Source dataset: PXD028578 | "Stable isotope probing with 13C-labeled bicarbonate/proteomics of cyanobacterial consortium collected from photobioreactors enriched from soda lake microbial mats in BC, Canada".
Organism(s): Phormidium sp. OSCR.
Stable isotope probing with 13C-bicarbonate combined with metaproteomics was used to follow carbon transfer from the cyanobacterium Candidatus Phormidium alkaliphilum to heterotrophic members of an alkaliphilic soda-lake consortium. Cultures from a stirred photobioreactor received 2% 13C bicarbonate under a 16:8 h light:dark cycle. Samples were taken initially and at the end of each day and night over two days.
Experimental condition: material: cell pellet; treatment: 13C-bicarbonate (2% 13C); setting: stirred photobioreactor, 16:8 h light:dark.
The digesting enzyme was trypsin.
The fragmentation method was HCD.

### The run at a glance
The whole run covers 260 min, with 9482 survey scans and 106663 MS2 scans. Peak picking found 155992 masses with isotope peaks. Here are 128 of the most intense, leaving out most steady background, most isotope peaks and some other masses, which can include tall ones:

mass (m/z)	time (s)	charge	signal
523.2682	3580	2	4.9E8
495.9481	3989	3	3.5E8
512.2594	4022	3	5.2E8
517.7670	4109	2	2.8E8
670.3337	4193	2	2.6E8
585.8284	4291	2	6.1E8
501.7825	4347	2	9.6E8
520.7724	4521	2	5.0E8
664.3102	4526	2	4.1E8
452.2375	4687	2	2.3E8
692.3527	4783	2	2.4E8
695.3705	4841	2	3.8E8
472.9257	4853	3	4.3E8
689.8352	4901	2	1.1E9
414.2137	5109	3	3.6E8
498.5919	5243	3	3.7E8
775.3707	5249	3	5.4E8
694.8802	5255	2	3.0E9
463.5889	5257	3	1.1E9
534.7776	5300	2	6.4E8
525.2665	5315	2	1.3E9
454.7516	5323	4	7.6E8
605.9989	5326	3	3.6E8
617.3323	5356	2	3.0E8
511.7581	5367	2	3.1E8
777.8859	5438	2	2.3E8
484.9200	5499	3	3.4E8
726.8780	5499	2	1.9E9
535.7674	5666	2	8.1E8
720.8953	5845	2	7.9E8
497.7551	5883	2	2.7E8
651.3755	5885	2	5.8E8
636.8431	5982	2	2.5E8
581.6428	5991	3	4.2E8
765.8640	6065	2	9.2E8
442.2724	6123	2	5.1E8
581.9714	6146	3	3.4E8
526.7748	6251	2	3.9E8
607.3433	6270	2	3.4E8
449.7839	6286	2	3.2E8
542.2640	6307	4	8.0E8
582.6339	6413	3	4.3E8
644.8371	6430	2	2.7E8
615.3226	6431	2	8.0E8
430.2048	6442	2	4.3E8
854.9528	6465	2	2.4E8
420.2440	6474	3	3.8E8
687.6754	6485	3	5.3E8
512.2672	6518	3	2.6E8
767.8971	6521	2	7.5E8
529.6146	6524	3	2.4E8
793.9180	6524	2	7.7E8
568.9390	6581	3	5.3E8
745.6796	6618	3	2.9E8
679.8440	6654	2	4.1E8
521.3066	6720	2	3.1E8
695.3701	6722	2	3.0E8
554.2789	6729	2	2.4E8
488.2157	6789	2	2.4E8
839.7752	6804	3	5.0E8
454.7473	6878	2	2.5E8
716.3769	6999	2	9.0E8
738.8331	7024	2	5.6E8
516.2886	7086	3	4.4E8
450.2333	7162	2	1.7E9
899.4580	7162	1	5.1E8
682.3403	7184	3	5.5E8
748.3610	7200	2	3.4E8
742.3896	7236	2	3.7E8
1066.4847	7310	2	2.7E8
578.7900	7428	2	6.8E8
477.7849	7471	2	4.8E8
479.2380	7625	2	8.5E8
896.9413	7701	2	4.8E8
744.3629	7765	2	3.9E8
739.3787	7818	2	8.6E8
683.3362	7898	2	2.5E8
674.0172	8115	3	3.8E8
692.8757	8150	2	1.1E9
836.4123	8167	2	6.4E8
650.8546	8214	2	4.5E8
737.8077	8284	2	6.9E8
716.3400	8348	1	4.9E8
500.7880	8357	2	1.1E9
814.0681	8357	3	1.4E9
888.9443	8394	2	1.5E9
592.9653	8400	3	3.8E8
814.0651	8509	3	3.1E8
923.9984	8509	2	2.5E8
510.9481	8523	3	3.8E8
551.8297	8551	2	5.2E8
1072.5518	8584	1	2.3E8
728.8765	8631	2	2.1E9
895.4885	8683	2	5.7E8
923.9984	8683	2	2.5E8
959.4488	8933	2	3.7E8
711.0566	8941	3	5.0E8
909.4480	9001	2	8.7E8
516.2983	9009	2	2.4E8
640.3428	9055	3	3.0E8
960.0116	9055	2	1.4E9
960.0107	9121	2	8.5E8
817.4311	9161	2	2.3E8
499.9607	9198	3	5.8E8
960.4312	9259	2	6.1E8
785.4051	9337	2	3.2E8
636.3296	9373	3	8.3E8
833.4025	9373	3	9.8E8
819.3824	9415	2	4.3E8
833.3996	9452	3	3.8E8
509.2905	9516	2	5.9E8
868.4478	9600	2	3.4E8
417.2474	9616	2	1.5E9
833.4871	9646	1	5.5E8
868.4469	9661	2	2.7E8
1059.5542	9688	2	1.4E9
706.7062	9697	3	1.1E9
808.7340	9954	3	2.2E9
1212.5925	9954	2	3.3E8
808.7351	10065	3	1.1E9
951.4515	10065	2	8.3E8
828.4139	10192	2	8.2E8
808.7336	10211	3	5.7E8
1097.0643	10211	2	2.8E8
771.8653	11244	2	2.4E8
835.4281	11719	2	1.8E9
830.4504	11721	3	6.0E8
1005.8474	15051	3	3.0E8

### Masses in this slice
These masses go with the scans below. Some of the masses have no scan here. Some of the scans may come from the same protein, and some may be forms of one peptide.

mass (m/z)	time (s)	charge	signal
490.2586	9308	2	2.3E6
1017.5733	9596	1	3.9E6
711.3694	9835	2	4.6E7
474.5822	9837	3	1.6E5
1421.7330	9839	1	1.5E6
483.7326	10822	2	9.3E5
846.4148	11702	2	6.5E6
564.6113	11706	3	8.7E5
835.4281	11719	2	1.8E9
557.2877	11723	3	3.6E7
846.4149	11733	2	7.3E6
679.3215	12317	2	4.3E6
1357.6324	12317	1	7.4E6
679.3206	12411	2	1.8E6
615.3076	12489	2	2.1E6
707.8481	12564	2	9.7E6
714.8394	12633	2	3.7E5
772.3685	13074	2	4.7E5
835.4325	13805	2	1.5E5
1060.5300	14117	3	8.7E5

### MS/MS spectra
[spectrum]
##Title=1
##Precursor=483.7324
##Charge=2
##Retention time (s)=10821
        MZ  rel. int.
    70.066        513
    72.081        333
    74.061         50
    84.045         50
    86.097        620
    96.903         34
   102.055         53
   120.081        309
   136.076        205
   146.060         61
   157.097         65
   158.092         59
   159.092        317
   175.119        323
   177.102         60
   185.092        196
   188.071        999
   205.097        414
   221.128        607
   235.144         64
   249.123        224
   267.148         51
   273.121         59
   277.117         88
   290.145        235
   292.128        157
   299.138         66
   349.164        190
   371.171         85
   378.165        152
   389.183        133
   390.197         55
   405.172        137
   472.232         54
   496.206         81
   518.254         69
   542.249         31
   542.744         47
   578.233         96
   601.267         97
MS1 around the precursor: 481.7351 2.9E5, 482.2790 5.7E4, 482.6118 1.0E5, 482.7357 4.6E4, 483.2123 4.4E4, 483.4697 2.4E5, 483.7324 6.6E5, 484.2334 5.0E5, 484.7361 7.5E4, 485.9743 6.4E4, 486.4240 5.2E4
Call: TFELSPSW, probability 0.98
Peak assignments:
L/I immonium: 86.097
a2: 221.128
P immonium: 70.066
y1: 205.097
W immonium: 159.092
F immonium: 120.081
b2: 249.123
SP internal: 185.092
y2: 292.128
b3: 378.165
y3: 389.183
FE internal: 277.117
y3-18: 371.171
SP-28 internal: 157.097
E immonium: 102.055
a1: 74.061
E-18 immonium: 84.045

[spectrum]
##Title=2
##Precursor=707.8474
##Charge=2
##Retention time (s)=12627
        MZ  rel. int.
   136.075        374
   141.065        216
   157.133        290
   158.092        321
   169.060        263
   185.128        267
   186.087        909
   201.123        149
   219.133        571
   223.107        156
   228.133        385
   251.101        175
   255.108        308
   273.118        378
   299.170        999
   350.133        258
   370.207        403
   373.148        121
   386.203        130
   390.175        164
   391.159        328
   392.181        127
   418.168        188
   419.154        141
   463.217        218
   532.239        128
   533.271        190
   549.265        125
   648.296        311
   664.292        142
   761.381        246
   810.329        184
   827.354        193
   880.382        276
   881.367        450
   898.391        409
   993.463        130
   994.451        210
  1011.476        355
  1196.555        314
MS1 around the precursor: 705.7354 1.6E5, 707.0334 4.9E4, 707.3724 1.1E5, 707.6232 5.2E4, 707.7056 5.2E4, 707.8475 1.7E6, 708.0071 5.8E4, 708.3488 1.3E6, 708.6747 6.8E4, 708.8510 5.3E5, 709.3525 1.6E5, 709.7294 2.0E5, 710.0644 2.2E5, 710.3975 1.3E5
Call: ANSYIDYAINALS, probability 0.50; else ANSYLDYAINALS, probability 0.50
I/L variants: identical fragment masses.
Peak assignments, taking the likeliest candidate:
AIN internal: 299.170
b2: 186.087
y2: 219.133
b8-17: 881.367
b8: 898.391
AINA internal: 370.207
IN internal: 228.133
b3: 273.118
Y immonium: 136.075
b9: 1011.476
a2: 158.092
b11: 1196.555
b3-18: 255.108
AI-28 internal: 157.133
b8-18: 880.382
AI internal: 185.128
b2-17: 169.060
DYA internal: 350.133
IDYA internal: 463.217
b9-17: 994.451
b7: 827.354
b4-18: 418.168
b7-17: 810.329
SY internal: 251.101
SY-28 internal: 223.107
y2-18: 201.123
b6: 664.292
b4-17: 419.154
b9-18: 993.463
y4-18: 386.203
b5-17: 532.239
YID internal: 392.181
b5: 549.265

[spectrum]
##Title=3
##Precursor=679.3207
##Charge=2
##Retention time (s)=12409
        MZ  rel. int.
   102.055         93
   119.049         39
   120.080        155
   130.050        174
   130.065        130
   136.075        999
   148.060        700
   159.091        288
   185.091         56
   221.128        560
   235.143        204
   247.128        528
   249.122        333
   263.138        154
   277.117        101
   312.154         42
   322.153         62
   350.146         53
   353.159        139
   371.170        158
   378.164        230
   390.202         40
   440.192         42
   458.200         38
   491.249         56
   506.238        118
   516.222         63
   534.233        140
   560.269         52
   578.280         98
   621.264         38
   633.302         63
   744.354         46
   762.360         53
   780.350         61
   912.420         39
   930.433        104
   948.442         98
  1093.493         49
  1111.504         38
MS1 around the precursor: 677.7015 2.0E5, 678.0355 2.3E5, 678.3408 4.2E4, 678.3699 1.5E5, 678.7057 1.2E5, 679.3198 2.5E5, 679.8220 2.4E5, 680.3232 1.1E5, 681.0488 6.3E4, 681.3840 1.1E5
Relative to scan 1, this peptide measures about 391.18 Da heavier. Recurring here: scan 1's b2 and b3. Shifted by that mass: that scan's y3 to 780.350 (y6 here).
Call: TFELSPSWYVE, probability 0.99
Peak assignments:
Y immonium: 136.075
y1: 148.060
a2: 221.128
y2: 247.128
b2: 249.122
W immonium: 159.091
b3: 378.164
YV-28 internal: 235.143
y1-18: 130.050
PSW internal: 371.170
F immonium: 120.080
YV internal: 263.138
PSWY internal: 534.233
PSW-18 internal: 353.159
b8-18: 930.433
FE internal: 277.117
b5: 578.280
b8: 948.442
E immonium: 102.055
PSWYV internal: 633.302
WY-28 internal: 322.153
y6: 780.350
b4: 491.249
SP internal: 185.091
WY internal: 350.146
b7: 762.360
b5-18: 560.269
b9-18: 1093.493
b7-18: 744.354
FEL internal: 390.202
SPSW internal: 458.200
b9: 1111.504

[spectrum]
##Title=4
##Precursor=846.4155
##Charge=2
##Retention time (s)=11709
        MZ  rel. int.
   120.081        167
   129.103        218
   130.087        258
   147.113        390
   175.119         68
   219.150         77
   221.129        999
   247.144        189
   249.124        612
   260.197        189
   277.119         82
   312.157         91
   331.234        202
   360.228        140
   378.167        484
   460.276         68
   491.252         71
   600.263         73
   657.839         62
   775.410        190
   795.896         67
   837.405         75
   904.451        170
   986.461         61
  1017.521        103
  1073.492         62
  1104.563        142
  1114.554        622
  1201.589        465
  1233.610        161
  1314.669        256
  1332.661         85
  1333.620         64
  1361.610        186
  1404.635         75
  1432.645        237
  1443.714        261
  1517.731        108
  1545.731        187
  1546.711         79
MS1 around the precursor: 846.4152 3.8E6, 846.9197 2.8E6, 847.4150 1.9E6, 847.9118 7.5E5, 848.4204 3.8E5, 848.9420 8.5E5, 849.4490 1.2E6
Relative to scan 3, the neutral mass is about 334.19 Da heavier. Recurring here: scan 3's b2, b3 and b4. Shifted by that mass: scan 3's y6 to 1114.554 (y9 here).
Call: TFELSPSWYVEALK with a sodium ion in place of a proton (+21.982 Da) (unlocalised), probability 0.90
Peak assignments:
a2: 221.129
y9: 1114.554
b2: 249.124
b3: 378.167
y10: 1201.589
y1: 147.113
y12: 1443.714
y1-17: 130.087
y11: 1314.669
b12: 1432.645
y1-18: 129.103
y3: 331.234
y2: 260.197
b13: 1545.731
b11: 1361.610
F immonium: 120.081
a13: 1517.731
FE internal: 277.119
b4: 491.252
y13^2: 795.896
y11^2: 657.839

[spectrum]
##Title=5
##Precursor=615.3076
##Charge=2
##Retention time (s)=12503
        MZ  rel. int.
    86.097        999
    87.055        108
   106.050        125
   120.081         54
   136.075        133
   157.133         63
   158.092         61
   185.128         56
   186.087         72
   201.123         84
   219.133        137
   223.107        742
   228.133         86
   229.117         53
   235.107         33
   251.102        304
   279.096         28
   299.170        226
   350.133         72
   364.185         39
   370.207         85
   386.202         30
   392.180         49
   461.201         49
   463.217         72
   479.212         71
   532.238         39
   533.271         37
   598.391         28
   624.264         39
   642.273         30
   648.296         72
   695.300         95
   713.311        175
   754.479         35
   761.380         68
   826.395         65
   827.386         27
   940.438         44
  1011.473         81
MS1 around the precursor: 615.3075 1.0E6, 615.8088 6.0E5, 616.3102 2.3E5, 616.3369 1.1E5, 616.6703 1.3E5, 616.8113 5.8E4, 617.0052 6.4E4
Call: SYIDYAINALS, probability 0.50; else SYLDYAINALS, probability 0.50
I/L variants: identical fragment masses.
Peak assignments, taking the likeliest candidate:
L/I immonium: 86.097
a2: 223.107
b2: 251.102
AIN internal: 299.170
b6: 713.311
y2: 219.133
Y immonium: 136.075
y1: 106.050
N immonium: 87.055
b6-18: 695.300
IN internal: 228.133
AINA internal: 370.207
y2-18: 201.123
b9: 1011.473
IDYA internal: 463.217
DYA internal: 350.133
NA internal: 186.087
b4: 479.212
b7: 826.395
AI-28 internal: 157.133
NA-28 internal: 158.092
AI internal: 185.128
ID internal: 229.117
b4-18: 461.201
YID internal: 392.180
b8: 940.438
b5-18: 624.264
b3: 364.185
YA internal: 235.107
y4-18: 386.202
b5: 642.273
DY internal: 279.096

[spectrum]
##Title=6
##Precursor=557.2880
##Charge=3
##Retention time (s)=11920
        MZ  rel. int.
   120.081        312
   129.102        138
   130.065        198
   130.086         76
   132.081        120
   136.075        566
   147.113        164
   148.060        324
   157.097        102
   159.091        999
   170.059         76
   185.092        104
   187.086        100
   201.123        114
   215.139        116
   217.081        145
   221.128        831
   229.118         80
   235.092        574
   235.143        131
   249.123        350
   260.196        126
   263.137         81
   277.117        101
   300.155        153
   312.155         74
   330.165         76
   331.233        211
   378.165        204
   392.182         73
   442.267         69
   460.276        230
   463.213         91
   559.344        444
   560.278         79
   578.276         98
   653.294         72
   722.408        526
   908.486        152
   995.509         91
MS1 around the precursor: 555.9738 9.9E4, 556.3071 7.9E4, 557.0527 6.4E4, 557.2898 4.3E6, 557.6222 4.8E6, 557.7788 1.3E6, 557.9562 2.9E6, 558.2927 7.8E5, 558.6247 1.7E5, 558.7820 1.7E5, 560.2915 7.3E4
Compared with scan 4, this peptide measures about 21.97 Da lighter. Recurring here: that scan's b2, b3, y1, y2 and y3.
Call: TFELSPSWYVEALK, probability 0.99
Peak assignments:
W immonium: 159.091
a2: 221.128
Y immonium: 136.075
y6: 722.408
y5: 559.344
b2: 249.123
F immonium: 120.081
y4: 460.276
y3: 331.233
b3: 378.165
y1: 147.113
VEA internal: 300.155
y7: 908.486
y1-18: 129.102
YV-28 internal: 235.143
y2: 260.196
LS internal: 201.123
SP internal: 185.092
SP-28 internal: 157.097
FE internal: 277.117
b5: 578.276
y8: 995.509
YV internal: 263.137
VE internal: 229.118
y1-17: 130.086
ELS internal: 330.165
ELS-18 internal: 312.155
YVE internal: 392.182
y4-18: 442.267

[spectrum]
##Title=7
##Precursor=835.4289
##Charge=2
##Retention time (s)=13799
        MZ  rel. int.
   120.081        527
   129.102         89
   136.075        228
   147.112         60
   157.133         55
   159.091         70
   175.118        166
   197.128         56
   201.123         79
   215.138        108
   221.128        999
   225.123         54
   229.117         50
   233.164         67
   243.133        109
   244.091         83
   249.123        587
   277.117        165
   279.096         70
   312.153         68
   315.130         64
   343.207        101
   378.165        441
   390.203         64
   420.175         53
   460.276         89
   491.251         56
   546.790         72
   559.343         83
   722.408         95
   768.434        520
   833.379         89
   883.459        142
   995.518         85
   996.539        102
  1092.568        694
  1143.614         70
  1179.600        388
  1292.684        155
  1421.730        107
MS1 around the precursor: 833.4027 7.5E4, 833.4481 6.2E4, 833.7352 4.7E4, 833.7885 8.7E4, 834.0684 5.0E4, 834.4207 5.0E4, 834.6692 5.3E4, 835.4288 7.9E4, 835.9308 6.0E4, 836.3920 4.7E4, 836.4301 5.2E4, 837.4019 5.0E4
The same neutral mass as scan 6, at another charge, but 31 min later. The peaks in common include scan 6's b2, b3, y1, y4, y5, y6 and y8.
Call: TFELSPSWYVEALK, probability 0.99
Peak assignments:
a2: 221.128
y9: 1092.568
b2: 249.123
F immonium: 120.081
b3: 378.165
y10: 1179.600
Y immonium: 136.075
FE internal: 277.117
y11: 1292.684
EL internal: 243.133
EL-28 internal: 215.138
y12: 1421.730
y6: 722.408
y4: 460.276
y1-18: 129.102
y8: 995.518
y5: 559.343
LS internal: 201.123
y9^2: 546.790
W immonium: 159.091
FEL internal: 390.203
y1: 147.112
b4: 491.251
EL-18 internal: 225.123
VE internal: 229.117

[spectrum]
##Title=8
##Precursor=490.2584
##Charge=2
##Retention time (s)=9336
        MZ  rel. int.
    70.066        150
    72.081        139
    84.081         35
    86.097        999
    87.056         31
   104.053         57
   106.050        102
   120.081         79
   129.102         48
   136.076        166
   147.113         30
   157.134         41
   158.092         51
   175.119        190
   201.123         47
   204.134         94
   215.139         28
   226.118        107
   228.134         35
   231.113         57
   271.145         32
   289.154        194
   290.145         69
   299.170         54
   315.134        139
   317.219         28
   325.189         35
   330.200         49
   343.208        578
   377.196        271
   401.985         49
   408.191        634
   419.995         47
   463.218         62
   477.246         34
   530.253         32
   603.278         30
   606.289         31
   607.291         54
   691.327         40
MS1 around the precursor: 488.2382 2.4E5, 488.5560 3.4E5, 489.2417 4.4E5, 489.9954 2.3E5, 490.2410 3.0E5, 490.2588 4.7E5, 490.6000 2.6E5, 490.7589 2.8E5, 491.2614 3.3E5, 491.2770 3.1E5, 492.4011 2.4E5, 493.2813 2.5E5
Call: IDYAINALS, probability 0.20; else LDYAINALS, probability 0.20
I/L variants: identical fragment masses.
Peak assignments, taking the likeliest candidate:
L/I immonium: 86.097
Y immonium: 136.076
y1: 106.050
b4: 463.218
AIN internal: 299.170
a2: 201.123
N immonium: 87.056

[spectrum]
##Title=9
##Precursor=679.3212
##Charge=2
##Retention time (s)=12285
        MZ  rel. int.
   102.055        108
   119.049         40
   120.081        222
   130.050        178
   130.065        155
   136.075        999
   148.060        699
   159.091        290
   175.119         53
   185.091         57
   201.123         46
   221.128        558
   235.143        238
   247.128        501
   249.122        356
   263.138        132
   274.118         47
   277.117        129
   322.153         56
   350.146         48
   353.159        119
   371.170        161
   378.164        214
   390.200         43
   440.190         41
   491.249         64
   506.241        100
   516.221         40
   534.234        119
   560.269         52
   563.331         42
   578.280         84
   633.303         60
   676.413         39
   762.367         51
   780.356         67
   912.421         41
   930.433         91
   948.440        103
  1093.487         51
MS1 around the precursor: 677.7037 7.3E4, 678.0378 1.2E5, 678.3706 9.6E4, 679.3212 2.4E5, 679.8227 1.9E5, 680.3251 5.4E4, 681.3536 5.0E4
Same precursor as scan 3, but 2 min earlier. Shared peaks include that scan's b3, b4, b5, b7, b8, y1, y2 and y6.
Call: TFELSPSWYVE, probability 0.99
Peak assignments:
Y immonium: 136.075
y1: 148.060
a2: 221.128
y2: 247.128
b2: 249.122
W immonium: 159.091
YV-28 internal: 235.143
F immonium: 120.081
b3: 378.164
y1-18: 130.050
PSW internal: 371.170
YV internal: 263.138
FE internal: 277.117
PSWY internal: 534.234
PSW-18 internal: 353.159
E immonium: 102.055
b8: 948.440
b8-18: 930.433
b5: 578.280
y6: 780.356
b4: 491.249
PSWYV internal: 633.303
SP internal: 185.091
WY-28 internal: 322.153
b5-18: 560.269
b9-18: 1093.487
b7: 762.367
WY internal: 350.146
SW internal: 274.118
LS internal: 201.123
FEL internal: 390.200

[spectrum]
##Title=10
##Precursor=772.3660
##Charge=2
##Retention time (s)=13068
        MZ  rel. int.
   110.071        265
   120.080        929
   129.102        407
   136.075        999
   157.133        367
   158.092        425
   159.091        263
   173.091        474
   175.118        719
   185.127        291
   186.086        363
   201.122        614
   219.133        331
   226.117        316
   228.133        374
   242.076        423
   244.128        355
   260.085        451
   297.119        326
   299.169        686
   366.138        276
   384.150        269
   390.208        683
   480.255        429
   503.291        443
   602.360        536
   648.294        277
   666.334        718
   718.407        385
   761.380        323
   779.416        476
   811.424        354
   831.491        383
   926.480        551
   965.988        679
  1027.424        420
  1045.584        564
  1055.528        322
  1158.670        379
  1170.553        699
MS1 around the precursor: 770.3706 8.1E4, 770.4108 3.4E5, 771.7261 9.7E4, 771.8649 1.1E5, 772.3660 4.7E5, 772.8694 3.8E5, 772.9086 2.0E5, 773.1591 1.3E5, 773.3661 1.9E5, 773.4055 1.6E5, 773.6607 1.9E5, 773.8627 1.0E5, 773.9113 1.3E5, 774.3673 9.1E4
Call: EANSYIDYAINALS, probability 0.30; else EANSYLDYAINALS, probability 0.30
I/L variants: identical fragment masses.
Peak assignments, taking the likeliest candidate:
Y immonium: 136.075
y2-18: 201.122
a2: 173.091
b9: 1027.424
y2: 219.133
b3-18: 297.119
b4-18: 384.150

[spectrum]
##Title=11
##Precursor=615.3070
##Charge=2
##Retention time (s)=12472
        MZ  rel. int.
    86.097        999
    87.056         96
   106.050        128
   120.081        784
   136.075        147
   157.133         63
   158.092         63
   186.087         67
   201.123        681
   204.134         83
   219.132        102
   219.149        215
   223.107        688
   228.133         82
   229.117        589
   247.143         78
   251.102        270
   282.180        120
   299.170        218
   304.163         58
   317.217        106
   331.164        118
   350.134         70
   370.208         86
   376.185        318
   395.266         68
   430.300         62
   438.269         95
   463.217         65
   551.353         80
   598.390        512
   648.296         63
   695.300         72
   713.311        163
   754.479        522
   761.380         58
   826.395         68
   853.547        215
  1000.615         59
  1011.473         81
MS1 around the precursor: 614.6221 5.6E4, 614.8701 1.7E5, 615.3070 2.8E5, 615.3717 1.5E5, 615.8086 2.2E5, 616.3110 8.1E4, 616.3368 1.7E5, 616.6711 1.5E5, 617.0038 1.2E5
Call: SYIDYAINALS, probability 0.50; else SYLDYAINALS, probability 0.50
I/L variants: identical fragment masses.
Peak assignments, taking the likeliest candidate:
L/I immonium: 86.097
a2: 223.107
y2-18: 201.123
ID internal: 229.117
b2: 251.102
AIN internal: 299.170
b6: 713.311
Y immonium: 136.075
y1: 106.050
y2: 219.132
N immonium: 87.056
AINA internal: 370.208
IN internal: 228.133
b9: 1011.473
b6-18: 695.300
DYA internal: 350.134
b7: 826.395
NA internal: 186.087
IDYA internal: 463.217
NA-28 internal: 158.092

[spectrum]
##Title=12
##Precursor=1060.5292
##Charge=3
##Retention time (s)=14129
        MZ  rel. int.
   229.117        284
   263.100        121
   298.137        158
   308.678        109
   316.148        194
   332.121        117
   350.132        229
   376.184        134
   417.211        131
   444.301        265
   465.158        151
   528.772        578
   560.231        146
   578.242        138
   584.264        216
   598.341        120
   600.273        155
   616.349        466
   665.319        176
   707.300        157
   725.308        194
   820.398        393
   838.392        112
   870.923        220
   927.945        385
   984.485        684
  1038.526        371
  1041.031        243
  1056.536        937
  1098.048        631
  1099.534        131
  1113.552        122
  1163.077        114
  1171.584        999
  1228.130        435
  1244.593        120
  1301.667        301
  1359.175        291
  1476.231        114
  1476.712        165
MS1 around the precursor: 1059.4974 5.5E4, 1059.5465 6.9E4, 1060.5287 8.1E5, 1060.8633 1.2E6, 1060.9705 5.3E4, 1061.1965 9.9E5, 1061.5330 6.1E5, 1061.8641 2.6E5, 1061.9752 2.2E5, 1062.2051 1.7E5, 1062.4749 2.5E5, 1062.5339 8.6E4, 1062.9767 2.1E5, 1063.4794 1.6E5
Call: none found

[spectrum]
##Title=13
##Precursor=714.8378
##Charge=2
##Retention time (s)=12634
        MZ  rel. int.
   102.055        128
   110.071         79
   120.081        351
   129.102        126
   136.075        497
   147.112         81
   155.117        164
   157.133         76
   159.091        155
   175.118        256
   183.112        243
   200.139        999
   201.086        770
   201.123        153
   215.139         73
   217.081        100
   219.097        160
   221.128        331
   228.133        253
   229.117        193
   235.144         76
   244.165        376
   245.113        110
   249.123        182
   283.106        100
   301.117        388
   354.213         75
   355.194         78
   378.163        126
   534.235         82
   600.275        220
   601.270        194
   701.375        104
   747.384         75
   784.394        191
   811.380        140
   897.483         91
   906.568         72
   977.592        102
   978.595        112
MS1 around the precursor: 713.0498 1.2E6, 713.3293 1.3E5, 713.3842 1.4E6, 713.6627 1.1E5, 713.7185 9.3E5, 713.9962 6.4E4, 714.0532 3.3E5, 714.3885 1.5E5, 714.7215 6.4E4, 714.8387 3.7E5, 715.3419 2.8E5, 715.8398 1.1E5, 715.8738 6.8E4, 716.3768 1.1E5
Call: TFELSPSWYVEA, probability 0.40
Peak assignments:
y2-18: 201.086
Y immonium: 136.075
F immonium: 120.081
a2: 221.128
b2: 249.123
y2: 219.097
W immonium: 159.091
E immonium: 102.055
b3: 378.163
PSWY internal: 534.235

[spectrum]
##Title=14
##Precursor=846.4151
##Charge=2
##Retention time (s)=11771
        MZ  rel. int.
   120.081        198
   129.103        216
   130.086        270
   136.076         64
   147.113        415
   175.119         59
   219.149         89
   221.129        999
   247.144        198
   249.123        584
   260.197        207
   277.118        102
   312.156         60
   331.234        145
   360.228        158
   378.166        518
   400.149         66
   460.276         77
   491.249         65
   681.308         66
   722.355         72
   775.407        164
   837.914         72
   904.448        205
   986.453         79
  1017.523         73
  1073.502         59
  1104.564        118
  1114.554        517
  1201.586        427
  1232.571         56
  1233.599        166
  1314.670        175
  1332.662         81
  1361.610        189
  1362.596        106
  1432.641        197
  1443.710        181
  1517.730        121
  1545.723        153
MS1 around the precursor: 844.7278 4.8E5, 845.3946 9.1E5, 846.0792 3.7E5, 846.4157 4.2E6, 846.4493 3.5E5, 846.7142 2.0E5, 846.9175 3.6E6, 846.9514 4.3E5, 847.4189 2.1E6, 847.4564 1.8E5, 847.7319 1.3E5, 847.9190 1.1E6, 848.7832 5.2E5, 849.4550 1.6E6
Call: no peptide assigned

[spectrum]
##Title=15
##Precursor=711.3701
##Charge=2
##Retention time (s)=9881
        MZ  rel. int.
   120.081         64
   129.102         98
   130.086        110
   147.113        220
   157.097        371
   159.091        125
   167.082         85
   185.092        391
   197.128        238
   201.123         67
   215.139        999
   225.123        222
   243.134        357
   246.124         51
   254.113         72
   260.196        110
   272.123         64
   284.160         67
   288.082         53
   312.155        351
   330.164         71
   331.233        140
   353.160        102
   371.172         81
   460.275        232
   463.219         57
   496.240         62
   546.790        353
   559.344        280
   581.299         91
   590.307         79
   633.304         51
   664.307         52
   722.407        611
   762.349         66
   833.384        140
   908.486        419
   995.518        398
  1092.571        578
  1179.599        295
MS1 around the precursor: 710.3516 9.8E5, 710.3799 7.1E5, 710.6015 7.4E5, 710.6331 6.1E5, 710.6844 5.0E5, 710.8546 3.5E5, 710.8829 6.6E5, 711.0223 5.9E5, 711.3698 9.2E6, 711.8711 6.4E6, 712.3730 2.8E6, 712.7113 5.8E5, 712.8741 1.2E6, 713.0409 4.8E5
Relative to scan 6, the neutral mass is about 248.12 Da lighter. The peaks in common include scan 6's y1, y2, y3, y4, y5, y6, y7 and y8. Shifted by that mass: that scan's b5 to 330.164 (b3 here).
Call: ELSPSWYVEALK, probability 0.99
Peak assignments:
a2: 215.139
y6: 722.407
y9: 1092.571
y7: 908.486
y8: 995.518
SP internal: 185.092
SP-28 internal: 157.097
b2: 243.134
y9^2: 546.790
b3-18: 312.155
y10: 1179.599
y5: 559.344
y4: 460.275
b2-18: 225.123
y1: 147.113
y3: 331.233
W immonium: 159.091
y1-17: 130.086
y2: 260.196
PSW-18 internal: 353.160
y1-18: 129.102
y10-18^2: 581.299
SP-18 internal: 167.082
PSW internal: 371.172
y10^2: 590.307
SPS-18 internal: 254.113
b3: 330.164
LS internal: 201.123
PSWYVE internal: 762.349
SPS internal: 272.123
b5-18: 496.240
YVEA internal: 463.219
PSWYV internal: 633.304

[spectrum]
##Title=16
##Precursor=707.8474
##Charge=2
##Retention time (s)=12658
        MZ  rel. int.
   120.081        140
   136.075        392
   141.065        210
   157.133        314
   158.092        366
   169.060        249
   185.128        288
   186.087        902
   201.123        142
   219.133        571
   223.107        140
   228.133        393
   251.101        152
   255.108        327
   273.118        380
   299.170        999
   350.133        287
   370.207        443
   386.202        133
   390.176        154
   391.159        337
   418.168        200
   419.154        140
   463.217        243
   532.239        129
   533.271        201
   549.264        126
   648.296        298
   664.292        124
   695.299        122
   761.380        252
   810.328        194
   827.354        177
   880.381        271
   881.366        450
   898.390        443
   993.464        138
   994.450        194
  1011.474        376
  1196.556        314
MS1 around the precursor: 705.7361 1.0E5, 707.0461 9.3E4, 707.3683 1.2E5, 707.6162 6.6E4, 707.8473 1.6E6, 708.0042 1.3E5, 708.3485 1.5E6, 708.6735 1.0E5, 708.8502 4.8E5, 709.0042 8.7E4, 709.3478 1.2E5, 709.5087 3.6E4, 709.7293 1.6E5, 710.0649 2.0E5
Call: ANSYIDYAINALS, probability 0.50; else ANSYLDYAINALS, probability 0.50
I/L variants: identical fragment masses.
Peak assignments, taking the likeliest candidate:
AIN internal: 299.170
b2: 186.087
y2: 219.133
b8-17: 881.366
AINA internal: 370.207
b8: 898.390
IN internal: 228.133
Y immonium: 136.075
b3: 273.118
b9: 1011.474
a2: 158.092
b3-18: 255.108
b11: 1196.556
AI-28 internal: 157.133
AI internal: 185.128
DYA internal: 350.133
b8-18: 880.381
b2-17: 169.060
IDYA internal: 463.217
b4-18: 418.168
b9-17: 994.450
b7-17: 810.328
b7: 827.354
SY internal: 251.101
y2-18: 201.123
SY-28 internal: 223.107
b4-17: 419.154
b9-18: 993.464
y4-18: 386.202
b5-17: 532.239
b5: 549.264
b6: 664.292

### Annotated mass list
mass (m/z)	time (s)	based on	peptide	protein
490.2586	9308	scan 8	IDYAINALS (only a guess)	Phycocyanin subunit alpha (A0A1U7JBA1), if the peptide is right
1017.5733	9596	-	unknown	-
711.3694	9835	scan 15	ELSPSWYVEALK	Phycocyanin subunit alpha (A0A1U7JBA1)
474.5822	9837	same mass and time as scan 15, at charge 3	ELSPSWYVEALK	Phycocyanin subunit alpha (A0A1U7JBA1)
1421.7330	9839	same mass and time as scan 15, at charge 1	ELSPSWYVEALK	Phycocyanin subunit alpha (A0A1U7JBA1)
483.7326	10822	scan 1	TFELSPSW	Phycocyanin subunit alpha (A0A1U7JBA1)
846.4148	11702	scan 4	TFELSPSWYVEALK with a sodium ion in place of a proton (+21.982 Da); the site is not settled	Phycocyanin subunit alpha (A0A1U7JBA1)
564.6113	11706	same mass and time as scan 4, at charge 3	TFELSPSWYVEALK and a sodium ion in place of a proton (+21.982 Da), position not fixed by the fragments	Phycocyanin subunit alpha (A0A1U7JBA1)
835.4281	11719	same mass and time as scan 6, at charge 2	TFELSPSWYVEALK	Phycocyanin subunit alpha (A0A1U7JBA1)
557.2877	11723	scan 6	TFELSPSWYVEALK	Phycocyanin subunit alpha (A0A1U7JBA1)
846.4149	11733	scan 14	unknown	-
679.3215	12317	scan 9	TFELSPSWYVE	Phycocyanin subunit alpha (A0A1U7JBA1)
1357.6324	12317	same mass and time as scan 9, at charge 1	TFELSPSWYVE	Phycocyanin subunit alpha (A0A1U7JBA1)
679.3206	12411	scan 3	TFELSPSWYVE	Phycocyanin subunit alpha (A0A1U7JBA1)
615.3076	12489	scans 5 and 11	SYIDYAINALS (I or L uncertain)	Phycocyanin subunit alpha (A0A1U7JBA1)
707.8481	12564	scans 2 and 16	ANSYIDYAINALS (I or L uncertain)	Phycocyanin subunit alpha (A0A1U7JBA1)
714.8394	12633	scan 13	TFELSPSWYVEA (only a guess)	Phycocyanin subunit alpha (A0A1U7JBA1), if the peptide is right
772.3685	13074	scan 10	EANSYIDYAINALS (only a guess)	Phycocyanin subunit alpha (A0A1U7JBA1), if the peptide is right
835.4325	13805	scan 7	TFELSPSWYVEALK	Phycocyanin subunit alpha (A0A1U7JBA1)
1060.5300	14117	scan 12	unknown	-

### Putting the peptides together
- Scans 1, 2, 3, 4, 5, 6, 7, 9, 11, 15 and 16: 6 peptides of Phycocyanin subunit alpha (NIES30_02965, A0A1U7JBA1, Phormidium tenue). These scans cover residues 121-134 and 150-162 of its 162 residues. Scans 8, 10 and 13 may belong here too.